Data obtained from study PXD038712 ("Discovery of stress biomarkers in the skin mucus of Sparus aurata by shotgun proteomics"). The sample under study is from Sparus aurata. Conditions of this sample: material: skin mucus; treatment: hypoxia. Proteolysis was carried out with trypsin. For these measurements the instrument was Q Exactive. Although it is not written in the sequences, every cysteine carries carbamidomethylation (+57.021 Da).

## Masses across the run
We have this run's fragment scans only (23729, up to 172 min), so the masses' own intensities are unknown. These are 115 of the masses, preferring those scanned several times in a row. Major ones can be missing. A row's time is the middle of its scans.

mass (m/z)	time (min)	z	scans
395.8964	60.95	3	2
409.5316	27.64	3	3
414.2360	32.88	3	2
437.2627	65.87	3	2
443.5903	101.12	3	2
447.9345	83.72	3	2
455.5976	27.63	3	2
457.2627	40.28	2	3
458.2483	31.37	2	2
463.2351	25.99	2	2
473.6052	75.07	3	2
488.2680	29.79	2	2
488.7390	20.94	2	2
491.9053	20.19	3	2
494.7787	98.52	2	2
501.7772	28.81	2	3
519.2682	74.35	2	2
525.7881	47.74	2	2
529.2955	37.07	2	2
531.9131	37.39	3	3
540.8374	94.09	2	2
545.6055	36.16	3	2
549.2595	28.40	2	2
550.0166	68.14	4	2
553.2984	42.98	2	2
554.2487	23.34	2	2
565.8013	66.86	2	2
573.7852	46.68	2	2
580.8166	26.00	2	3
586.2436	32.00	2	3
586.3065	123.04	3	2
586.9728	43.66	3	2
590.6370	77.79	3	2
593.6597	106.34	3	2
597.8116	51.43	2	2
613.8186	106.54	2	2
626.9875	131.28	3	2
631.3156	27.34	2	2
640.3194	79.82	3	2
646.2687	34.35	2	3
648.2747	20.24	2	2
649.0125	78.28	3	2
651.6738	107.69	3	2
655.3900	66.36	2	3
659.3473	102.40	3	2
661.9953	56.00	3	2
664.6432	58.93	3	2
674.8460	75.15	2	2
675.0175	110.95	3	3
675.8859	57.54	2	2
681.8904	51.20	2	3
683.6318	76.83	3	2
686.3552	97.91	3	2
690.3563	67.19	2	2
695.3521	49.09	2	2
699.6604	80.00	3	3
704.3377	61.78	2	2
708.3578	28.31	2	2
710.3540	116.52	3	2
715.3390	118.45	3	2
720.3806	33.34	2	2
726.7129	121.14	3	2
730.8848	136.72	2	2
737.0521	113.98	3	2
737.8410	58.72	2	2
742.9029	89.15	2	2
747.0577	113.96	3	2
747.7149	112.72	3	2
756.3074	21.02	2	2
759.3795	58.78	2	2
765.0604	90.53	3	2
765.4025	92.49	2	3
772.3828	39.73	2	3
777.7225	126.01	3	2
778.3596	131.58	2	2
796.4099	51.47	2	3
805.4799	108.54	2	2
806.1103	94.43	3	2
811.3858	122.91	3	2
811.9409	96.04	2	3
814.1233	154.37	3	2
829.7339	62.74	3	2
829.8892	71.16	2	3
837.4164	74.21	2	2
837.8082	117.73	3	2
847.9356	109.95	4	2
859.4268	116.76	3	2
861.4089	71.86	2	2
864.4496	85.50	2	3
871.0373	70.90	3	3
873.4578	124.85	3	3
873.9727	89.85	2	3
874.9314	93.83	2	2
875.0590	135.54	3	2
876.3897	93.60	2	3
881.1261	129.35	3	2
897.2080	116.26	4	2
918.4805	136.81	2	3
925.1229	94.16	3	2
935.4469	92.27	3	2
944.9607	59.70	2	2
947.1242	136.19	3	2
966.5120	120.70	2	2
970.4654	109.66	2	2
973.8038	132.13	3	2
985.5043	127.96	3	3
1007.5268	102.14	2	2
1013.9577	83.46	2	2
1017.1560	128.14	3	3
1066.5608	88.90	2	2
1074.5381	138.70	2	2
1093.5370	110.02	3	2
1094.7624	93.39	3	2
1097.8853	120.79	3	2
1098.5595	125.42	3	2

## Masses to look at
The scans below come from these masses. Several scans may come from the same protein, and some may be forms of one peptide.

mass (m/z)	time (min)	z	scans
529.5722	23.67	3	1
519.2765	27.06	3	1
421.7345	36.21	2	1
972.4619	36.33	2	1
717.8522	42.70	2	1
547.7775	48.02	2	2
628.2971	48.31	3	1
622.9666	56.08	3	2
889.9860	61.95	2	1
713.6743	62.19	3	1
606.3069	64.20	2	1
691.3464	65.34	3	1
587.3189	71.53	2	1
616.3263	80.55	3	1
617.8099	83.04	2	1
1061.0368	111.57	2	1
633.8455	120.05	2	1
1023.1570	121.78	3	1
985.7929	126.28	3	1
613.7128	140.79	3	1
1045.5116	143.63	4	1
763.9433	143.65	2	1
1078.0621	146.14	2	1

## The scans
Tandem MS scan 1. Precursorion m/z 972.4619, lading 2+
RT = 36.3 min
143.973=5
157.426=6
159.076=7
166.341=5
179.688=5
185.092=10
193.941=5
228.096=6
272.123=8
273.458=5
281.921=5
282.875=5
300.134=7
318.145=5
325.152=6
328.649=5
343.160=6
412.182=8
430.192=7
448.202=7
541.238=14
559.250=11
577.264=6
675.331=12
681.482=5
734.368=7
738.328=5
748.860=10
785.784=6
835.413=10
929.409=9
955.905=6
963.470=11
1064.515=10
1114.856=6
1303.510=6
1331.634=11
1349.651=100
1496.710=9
Best match: TTSASFPSTTGATSGSTTGPK 0.90
Protein: Ankyrin repeat and KH domain containing 1 (ANKHD1, A0A671UQ83)
Peaks accounted for: internal SA 159.076, b2-18 185.092, b3-18 272.123, b4-18 343.160, b5-18 430.192, b5 448.202, b6-18 577.264, y15^2+ 675.331, y8 734.368, y16^2+ 748.860, y9 835.413, y11 963.470, y12 1064.515, y15-18 1331.634, y15 1349.651, y16 1496.710

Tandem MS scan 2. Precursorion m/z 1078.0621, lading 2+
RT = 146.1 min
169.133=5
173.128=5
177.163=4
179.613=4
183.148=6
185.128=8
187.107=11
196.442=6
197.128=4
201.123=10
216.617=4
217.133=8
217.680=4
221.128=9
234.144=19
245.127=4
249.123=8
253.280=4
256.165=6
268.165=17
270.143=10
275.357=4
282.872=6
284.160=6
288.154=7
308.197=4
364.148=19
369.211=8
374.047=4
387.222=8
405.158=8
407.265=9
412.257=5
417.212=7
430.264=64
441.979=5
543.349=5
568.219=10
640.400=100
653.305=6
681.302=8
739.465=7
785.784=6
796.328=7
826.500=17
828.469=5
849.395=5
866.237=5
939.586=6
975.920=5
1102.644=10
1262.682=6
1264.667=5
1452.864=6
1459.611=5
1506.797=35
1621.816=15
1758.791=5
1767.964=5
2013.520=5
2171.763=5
Best match: VSVTFDPFCYLSVPLPVSK 0.99
Protein: ubiquitinyl hydrolase 1 (USP11, A0A671YX24)
Peaks accounted for: internal VP-28 169.133, internal VT-28 173.128, b2 187.107, internal VP 197.128, internal VT 201.123, internal PF-28 217.133, internal TF-28 221.128, y2 234.144, internal PF 245.127, internal TF 249.123, b3-18 268.165, internal SVT-18 270.143, internal SVP 284.160, internal SVT 288.154, internal PLP 308.197, internal TFD 364.148, b4-18 369.211, b4 387.222, internal PFC 405.158, internal VPLP 407.265, y4-18 412.257, y4 430.264, y5 543.349, internal PFCY 568.219, y6 640.400, internal PFCYL 681.302, y7 739.465, y8 826.500, y9 939.586, y10 1102.644, y11 1262.682, y13 1506.797, y14 1621.816

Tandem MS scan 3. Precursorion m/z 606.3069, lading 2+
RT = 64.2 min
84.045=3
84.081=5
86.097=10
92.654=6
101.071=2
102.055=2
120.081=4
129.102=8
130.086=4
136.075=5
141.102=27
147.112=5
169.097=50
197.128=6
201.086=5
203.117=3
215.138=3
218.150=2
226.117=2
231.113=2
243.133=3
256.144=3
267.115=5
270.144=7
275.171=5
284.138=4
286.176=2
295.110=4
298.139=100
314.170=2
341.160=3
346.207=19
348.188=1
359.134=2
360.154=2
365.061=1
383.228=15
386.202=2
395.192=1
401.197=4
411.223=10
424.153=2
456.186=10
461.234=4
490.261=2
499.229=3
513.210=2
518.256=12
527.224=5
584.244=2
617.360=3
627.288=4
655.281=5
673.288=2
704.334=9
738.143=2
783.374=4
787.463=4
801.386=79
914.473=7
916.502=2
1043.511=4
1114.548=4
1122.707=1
Best match: PAEIPWGDAGAK 0.90; else APQVYYSGAQK 0.05
More than one peptide fits the precursor and some of the fragments.
Protein: Glyceraldehyde-3-phosphate dehydrogenase (GAPDHS, A0A671WFH9)
Peaks accounted for, assuming the first: E-18 immonium 84.045, K-17 immonium 84.081, L/I immonium 86.097, E immonium 102.055, y1-18 129.102, y1-17 130.086, a2 141.102, y1 147.112, b2 169.097, internal AE 201.086, internal EI-28 215.138, y2 218.150, internal EI 243.133, internal PW-28 256.144, a3 270.144, y3 275.171, internal PW 284.138, b3 298.139, internal AEI 314.170, internal PWG 341.160, y4 346.207, internal WGD 359.134, a4 383.228, y8^2+ 401.197, b4 411.223, internal PWGD 456.186, y5 461.234, b5-18 490.261, y6 518.256, internal PWGDA 527.224, internal PWGDAG 584.244, y7 704.334, y8-18 783.374, y8 801.386, y9 914.473, y10 1043.511, y11 1114.548
Likely co-fragmented peptide: M[+15.9949]FEGLTLQQK (2+), giving b2 295.110, b3 424.153, y5 617.360, y7 787.463, y8 916.502

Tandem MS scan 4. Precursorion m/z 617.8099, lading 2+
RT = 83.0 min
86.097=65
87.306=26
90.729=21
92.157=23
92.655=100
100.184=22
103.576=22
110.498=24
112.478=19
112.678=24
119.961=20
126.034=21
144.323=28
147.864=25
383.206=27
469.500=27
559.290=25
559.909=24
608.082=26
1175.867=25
Best match: none found

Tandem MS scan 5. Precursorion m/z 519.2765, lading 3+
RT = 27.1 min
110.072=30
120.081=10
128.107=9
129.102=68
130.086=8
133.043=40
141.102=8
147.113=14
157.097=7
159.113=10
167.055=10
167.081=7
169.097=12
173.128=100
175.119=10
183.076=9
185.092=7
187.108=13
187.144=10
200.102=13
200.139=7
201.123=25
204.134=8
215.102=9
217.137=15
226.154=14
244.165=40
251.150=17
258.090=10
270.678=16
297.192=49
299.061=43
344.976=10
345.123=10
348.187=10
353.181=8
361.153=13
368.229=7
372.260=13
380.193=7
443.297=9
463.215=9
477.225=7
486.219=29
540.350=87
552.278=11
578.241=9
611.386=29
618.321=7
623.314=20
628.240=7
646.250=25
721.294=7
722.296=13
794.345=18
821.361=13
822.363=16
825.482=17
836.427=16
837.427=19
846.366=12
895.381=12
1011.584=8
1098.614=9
Best match: TVCPSSVDVAPAKPK 0.99
Protein: Calpastatin (cast, A0A671UB68)
Peaks accounted for: y1-18 129.102, y1-17 130.086, C(cam) immonium 133.043, y1 147.113, a2 173.128, b2 201.123, y2-18 226.154, y2 244.165, y5^2+ 270.678, internal PAK 297.192, internal CPS 345.123, b3 361.153, internal APAK 368.229, y3 372.260, y4 443.297, internal PSSVD 486.219, y5 540.350, y6 611.386, y8 825.482, b8 846.366, y10 1011.584, y11 1098.614
Likely co-fragmented peptide: LHETAAM[+15.9949]AAQHSMVDDGSGK (4+), giving y2 204.134, b2 251.150, y4 348.187, b3 380.193, y5 463.215, b5 552.278, y6 578.241, b6 623.314, y9 895.381

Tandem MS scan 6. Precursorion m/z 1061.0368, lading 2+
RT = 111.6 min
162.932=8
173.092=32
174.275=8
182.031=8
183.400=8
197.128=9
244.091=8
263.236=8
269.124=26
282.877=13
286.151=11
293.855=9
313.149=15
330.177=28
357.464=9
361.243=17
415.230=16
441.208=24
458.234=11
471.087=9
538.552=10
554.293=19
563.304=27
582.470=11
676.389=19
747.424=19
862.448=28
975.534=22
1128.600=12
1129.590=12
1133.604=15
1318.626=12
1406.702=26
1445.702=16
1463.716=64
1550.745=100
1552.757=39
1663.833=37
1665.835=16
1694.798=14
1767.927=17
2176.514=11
Best match: TAR[+0.9840]QLSGGTDSALDALSDTLK 0.90
Protein: Calpastatin (cast, A0A671UB68)
Peaks accounted for: b2 173.092, internal R[+0.9840]Q 286.151, b3-17 313.149, b3 330.177, y3 361.243, b4-17 441.208, b4 458.234, b5-17 554.293, y5 563.304, y6 676.389, y7 747.424, y8 862.448, y9 975.534, y11 1133.604, y14 1406.702, b15 1445.702, y15 1463.716, y16 1550.745, y17 1663.833

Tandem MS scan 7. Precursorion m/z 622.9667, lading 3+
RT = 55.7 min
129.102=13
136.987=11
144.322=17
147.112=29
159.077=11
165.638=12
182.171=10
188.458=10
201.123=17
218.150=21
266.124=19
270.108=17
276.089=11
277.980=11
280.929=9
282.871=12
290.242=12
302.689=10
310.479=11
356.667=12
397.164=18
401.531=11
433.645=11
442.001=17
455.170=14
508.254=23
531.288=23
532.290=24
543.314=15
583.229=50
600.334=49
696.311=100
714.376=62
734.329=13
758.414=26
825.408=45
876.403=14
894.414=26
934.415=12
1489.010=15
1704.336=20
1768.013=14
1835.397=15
Best match: GEMHQIPTMQNGPDLAK 0.99
Protein: Branched-chain-amino-acid aminotransferase (BCAT2, A0A671XCP9)
Peaks accounted for: y1-18 129.102, y1 147.112, a2 159.077, y2-17 201.123, y2 218.150, internal HQ 266.124, internal GPD 270.108, internal MHQ 397.164, b4 455.170, y5 543.314, b5 583.229, y6 600.334, b6 696.311, y7 714.376, y8-17 825.408, b8-18 876.403, b8 894.414

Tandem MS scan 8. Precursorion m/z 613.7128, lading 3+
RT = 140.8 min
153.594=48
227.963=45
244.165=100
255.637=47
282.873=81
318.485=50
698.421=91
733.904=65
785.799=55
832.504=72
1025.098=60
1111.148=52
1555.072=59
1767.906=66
Best match: ALVHGIIAGVPIPFPIPK 0.60
Protein: NPC intracellular cholesterol transporter 2 (NPC2, A0A671U8U5), if the peptide is right
Peaks accounted for: y2 244.165, y6 698.421, b9 832.504

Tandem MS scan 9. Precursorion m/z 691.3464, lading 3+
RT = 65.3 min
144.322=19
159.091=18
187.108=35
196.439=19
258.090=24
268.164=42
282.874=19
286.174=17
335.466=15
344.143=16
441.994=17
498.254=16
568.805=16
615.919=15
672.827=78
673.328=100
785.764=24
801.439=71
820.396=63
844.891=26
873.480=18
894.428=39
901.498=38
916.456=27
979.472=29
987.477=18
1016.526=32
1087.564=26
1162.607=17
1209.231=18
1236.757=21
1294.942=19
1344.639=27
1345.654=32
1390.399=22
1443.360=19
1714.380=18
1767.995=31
Best match: VSVVDIDPCASQPCQLRK 0.90
Protein: NPC intracellular cholesterol transporter 2 (NPC2, A0A671U8U5)
Peaks accounted for: b2 187.108, b3-18 268.164, b3 286.174, internal DID 344.143, y11^2+ 672.827, y11^2+ 13C 673.328, y6 801.439, y8 1016.526, y9 1087.564, y11 1344.639

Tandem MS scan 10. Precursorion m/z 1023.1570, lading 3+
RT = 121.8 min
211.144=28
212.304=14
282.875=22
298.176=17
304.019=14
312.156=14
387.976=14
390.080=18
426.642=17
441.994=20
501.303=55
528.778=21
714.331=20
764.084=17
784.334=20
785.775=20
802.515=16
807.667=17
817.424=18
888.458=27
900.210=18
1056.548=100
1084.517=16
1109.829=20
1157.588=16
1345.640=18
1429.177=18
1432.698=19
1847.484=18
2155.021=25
Best match: PLSTDEALDSLSAGFMSSTTPAAGMQPEKK 0.90
Protein: Calpastatin (cast, A0A671UB68)
Peaks accounted for: b2 211.144, b3 298.176, y4 501.303, y10^2+ 528.778, b7 714.331, y7 817.424, y8 888.458, y10 1056.548, y11 1157.588, y28^2+ 1429.177, y14 1432.698

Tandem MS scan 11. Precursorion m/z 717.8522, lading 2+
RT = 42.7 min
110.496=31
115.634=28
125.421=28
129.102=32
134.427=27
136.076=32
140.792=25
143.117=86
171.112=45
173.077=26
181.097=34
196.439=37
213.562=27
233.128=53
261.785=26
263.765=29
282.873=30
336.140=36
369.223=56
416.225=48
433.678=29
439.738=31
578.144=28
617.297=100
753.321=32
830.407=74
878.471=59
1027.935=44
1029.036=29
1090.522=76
Best match: GISSPYNVSNPGSR 0.90
Protein: Desmoplakin (DSP, A0A671Y523)
Peaks accounted for: Y immonium 136.076, a2 143.117, b2 171.112, y4 416.225, y6 617.297, y8 830.407, y10 1090.522

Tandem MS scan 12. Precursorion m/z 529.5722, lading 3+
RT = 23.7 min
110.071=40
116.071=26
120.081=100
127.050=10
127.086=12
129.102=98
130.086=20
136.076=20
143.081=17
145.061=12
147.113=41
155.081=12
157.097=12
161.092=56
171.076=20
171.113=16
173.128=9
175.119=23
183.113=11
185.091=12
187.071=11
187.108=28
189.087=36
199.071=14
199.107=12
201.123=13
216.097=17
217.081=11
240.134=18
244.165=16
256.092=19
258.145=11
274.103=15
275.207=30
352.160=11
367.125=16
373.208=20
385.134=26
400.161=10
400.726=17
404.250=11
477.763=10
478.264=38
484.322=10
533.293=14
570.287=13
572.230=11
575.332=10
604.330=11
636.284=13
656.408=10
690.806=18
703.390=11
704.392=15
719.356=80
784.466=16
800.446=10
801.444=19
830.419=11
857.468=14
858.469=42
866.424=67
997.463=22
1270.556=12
Best match: TSQGSEMFGEEEKK 0.99
Protein: Desmoplakin (DSP, A0A671Y523)
Peaks accounted for: F immonium 120.081, y1-18 129.102, y1-17 130.086, y1 147.113, a2 161.092, b2-18 171.076, b2 189.087, internal GSE-18 256.092, y4-18^2+ 258.145, internal GSE 274.103, y2 275.207, y3 404.250, y4 533.293, b6-18 572.230, y12-18^2+ 690.806, y6 719.356, y7 866.424, y8 997.463, y11 1270.556

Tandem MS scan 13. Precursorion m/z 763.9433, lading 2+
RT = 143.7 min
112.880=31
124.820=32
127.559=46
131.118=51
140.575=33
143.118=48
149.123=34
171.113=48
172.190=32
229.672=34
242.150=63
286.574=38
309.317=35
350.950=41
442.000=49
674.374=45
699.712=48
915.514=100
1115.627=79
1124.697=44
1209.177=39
Best match: GLLQSLLQAEDIVK 0.90
Protein: Desmoplakin (DSP, A0A671Y523)
Peaks accounted for: a2 143.118, b2 171.113, y6 674.374, y8 915.514, y10 1115.627

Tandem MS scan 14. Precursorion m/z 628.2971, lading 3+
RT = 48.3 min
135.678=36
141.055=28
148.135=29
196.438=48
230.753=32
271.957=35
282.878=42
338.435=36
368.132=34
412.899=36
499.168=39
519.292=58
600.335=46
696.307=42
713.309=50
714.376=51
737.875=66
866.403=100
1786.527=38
Against scan 7, the neutral mass is about 15.99 Da heavier. Shared peaks include scan 7's b6, y6 and y7.
Best match: GEMHQIPTM[+15.9949]QNGPDLAK 0.60
Protein: Branched-chain-amino-acid aminotransferase (BCAT2, A0A671XCP9), if the peptide is right
Peaks accounted for: y6 600.335, b6 696.307, y7 714.376

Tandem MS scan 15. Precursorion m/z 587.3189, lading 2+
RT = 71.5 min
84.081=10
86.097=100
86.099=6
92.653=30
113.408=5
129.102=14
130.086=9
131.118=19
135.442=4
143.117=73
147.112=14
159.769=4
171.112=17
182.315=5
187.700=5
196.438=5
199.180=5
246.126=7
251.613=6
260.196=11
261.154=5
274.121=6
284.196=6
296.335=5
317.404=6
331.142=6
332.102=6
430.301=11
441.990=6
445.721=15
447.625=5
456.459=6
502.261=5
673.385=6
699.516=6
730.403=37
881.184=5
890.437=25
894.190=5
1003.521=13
Best match: GILCGNEGILK 0.99
Protein: Desmoplakin (DSP, A0A671Y523)
Peaks accounted for: K-17 immonium 84.081, L/I immonium 86.097, y1-18 129.102, y1-17 130.086, a2 143.117, y1 147.112, b2 171.112, internal LC-28 246.126, y2 260.196, internal LC 274.121, b3 284.196, internal LCG 331.142, internal CGN 332.102, y4 430.301, y8^2+ 445.721, y9^2+ 502.261, y6 673.385, y7 730.403, y8 890.437, y9 1003.521

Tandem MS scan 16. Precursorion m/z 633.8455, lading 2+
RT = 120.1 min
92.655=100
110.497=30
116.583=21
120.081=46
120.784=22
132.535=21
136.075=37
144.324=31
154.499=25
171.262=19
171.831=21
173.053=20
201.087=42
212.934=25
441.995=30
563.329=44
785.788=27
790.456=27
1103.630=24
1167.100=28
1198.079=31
Best match: EALYNLFLQR 0.90
Protein: ubiquitinyl hydrolase 1 (USP11, A0A671YX24)
Peaks accounted for: F immonium 120.081, Y immonium 136.075, b2 201.087, y4 563.329, y6 790.456

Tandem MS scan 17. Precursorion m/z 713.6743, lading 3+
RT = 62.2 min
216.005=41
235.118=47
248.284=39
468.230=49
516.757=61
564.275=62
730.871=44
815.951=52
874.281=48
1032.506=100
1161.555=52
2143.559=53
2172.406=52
Best match: HPAPFADELEPADGKPYER 0.90
Protein: choline-phosphate cytidylyltransferase (PCYT1A, A0A671Z400)
Peaks accounted for: b2 235.118, y8^2+ 468.230, y9^2+ 516.757, y4 564.275, y9 1032.506, y10 1161.555

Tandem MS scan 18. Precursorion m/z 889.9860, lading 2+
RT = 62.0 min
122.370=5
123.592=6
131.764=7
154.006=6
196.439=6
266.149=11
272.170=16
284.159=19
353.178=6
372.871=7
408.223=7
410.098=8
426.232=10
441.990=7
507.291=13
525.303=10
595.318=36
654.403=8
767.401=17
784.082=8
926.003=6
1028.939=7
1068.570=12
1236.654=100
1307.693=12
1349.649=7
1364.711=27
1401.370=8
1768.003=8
Best match: EFHKPLVKEGADRPR 0.35
Protein: Cytoplasmic polyadenylation element binding protein 2 (CPEB2, A0A671WFV2), if the peptide is right
Peaks accounted for: y2 272.170, b11 1236.654

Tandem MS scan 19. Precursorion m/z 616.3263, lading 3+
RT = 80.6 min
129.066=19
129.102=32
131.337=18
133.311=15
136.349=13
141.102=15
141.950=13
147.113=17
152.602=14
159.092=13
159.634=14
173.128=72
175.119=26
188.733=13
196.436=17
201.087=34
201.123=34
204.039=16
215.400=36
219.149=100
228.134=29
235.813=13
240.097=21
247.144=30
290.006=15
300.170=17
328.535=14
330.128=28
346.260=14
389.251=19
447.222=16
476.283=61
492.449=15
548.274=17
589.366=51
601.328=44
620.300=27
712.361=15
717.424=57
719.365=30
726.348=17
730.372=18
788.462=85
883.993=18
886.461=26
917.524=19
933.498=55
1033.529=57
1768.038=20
Best match: VFAEEVQQQAQLSTIR 0.99
Protein: Eukaryotic translation initiation factor 3 subunit L (EIF3L, A0A671XK34)
Peaks accounted for: y1 175.119, a2 219.149, b2 247.144, b3-18 300.170, internal AEE 330.128, y3 389.251, b4 447.222, y4 476.283, y5 589.366, y6 717.424, y7 788.462

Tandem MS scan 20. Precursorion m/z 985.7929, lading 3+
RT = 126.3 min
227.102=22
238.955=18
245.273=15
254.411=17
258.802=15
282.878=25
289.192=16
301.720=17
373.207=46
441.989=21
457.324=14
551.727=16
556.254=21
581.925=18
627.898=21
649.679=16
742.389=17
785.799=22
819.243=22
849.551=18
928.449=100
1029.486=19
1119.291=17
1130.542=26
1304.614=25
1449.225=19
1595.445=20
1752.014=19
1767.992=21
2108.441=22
Best match: PLSTDEALDSLSAGFM[+15.9949]SSTTPAAGMQPEK 0.55
Protein: Calpastatin (cast, A0A671UB68), if the peptide is right
Peaks accounted for: y3 373.207, internal PAAGMQ 556.254, y9 928.449, b10 1029.486, y11 1130.542, y13 1304.614

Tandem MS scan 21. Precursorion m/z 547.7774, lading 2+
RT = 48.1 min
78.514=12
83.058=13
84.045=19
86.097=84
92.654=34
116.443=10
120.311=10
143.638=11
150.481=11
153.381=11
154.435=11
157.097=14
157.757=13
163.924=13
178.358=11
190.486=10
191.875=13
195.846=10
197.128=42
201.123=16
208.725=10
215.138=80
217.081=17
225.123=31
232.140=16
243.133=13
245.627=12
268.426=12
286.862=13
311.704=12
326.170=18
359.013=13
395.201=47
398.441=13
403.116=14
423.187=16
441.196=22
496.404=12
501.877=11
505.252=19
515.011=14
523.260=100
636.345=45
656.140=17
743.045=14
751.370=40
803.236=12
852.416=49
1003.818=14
Best match: ELTDIQYGR 0.99
Protein: Branched-chain-amino-acid aminotransferase (BCAT2, A0A671XCP9)
Peaks accounted for: E-18 immonium 84.045, L/I immonium 86.097, a2 215.138, internal TD 217.081, b2-18 225.123, y2 232.140, b2 243.133, b3-18 326.170, y3 395.201, b4-18 441.196, y4-18 505.252, y4 523.260, y5 636.345, y6 751.370, y7 852.416

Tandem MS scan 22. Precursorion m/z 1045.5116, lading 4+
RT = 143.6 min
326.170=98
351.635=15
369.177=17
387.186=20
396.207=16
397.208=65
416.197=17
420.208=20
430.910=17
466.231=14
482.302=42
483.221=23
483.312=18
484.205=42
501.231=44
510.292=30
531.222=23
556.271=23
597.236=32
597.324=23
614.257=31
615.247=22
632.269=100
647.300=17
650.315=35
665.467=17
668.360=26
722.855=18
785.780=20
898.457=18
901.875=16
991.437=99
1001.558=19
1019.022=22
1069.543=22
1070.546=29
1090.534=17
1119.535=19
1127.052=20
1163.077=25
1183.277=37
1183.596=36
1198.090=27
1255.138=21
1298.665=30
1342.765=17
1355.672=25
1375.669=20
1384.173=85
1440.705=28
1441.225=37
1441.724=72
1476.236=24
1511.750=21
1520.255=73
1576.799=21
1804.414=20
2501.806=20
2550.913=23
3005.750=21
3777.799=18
Best match: TDLGNMPLDALSALGDSLAADTPRPELPEVKPEDMVSEGK 0.90
Protein: Calpastatin (cast, A0A671UB68)
Peaks accounted for: internal PLD 326.170, b4-18 369.177, b4 387.186, internal PLDA 397.208, internal LGNM 416.197, y4 420.208, b5-18 483.221, b5-17 484.205, b5 501.231, internal PLDAL 510.292, internal PLDALS 597.324, b6-18 614.257, b6-17 615.247, b6 632.269, y6 650.315, y13^2+ 722.855, y9 991.437, y18^2+ 1019.022, y19^2+ 1069.543, y10 1119.535, y20^2+ 1127.052, y34^3+ 1183.277, y22^2+ 1198.090, y25^2+ 1355.672, y26-17^2+ 1375.669, y26^2+ 1384.173, y27^2+ 1440.705, y28^2+ 1476.236

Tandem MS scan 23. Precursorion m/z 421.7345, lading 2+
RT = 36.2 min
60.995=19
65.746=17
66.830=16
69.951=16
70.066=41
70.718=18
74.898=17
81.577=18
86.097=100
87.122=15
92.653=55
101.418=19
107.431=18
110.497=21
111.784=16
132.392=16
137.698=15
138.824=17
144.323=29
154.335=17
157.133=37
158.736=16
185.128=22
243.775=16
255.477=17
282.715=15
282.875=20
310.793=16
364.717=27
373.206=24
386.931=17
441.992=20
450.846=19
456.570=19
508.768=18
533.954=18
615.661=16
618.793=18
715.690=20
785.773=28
Best match: ALGLDPEK 0.80
Protein: 3-ketoacyl-CoA thiolase, mitochondrial (ACAA2, A0A0B4KJJ6), if the peptide is right
Peaks accounted for: P immonium 70.066, L/I immonium 86.097, a2 157.133, b2 185.128, y3 373.206

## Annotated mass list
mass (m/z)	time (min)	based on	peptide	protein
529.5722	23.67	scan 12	TSQGSEMFGEEEKK	DSP
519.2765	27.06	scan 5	TVCPSSVDVAPAKPK	cast
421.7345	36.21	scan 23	ALGLDPEK (uncertain)	ACAA2, if the peptide is right
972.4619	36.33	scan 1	TTSASFPSTTGATSGSTTGPK	ANKHD1
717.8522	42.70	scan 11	GISSPYNVSNPGSR	DSP
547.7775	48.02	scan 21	ELTDIQYGR	BCAT2
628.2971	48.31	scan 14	GEMHQIPTM[+15.9949]QNGPDLAK (uncertain)	BCAT2, if the peptide is right
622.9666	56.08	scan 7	GEMHQIPTMQNGPDLAK	BCAT2
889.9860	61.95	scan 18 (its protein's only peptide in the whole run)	EFHKPLVKEGADRPR (only a guess)	CPEB2, if the peptide is right (rests on one peptide)
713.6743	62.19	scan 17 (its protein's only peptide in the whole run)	HPAPFADELEPADGKPYER	PCYT1A (rests on one peptide)
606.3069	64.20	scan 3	PAEIPWGDAGAK	GAPDHS
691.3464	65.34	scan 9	VSVVDIDPCASQPCQLRK	NPC2
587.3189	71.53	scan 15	GILCGNEGILK	DSP
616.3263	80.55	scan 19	VFAEEVQQQAQLSTIR	EIF3L
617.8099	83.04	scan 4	not assigned	-
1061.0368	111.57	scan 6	TAR[+0.9840]QLSGGTDSALDALSDTLK	cast
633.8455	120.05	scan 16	EALYNLFLQR	USP11
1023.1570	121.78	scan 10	PLSTDEALDSLSAGFMSSTTPAAGMQPEKK	cast
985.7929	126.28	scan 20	PLSTDEALDSLSAGFM[+15.9949]SSTTPAAGMQPEK (uncertain)	cast, if the peptide is right
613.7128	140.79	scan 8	ALVHGIIAGVPIPFPIPK (uncertain)	NPC2, if the peptide is right
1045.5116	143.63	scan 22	TDLGNMPLDALSALGDSLAADTPRPELPEVKPEDMVSEGK	cast
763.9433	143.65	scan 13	GLLQSLLQAEDIVK	DSP
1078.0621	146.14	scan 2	VSVTFDPFCYLSVPLPVSK	USP11

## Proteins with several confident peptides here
- Scans 2 and 16: 2 peptides of ubiquitinyl hydrolase 1 (USP11, A0A671YX24). These scans cover residues 408-426 and 562-571 of its 922 residues.
- Scans 5, 6, 10 and 22: 4 peptides of Calpastatin (cast, A0A671UB68). These scans cover residues 272-301, 533-572, 687-701 and 846-866 of its 1045 residues. Scan 20 may belong here too.
- Scans 7 and 21: 2 peptides of Branched-chain-amino-acid aminotransferase (BCAT2, A0A671XCP9). These scans cover residues 351-367 and 372-380 of its 390 residues. Scan 14 may belong here too.
- Scans 11, 12, 13 and 15: 4 peptides of Desmoplakin (DSP, A0A671Y523). These scans cover residues 476-486, 594-607, 780-793 and 2659-2672 of its 2715 residues.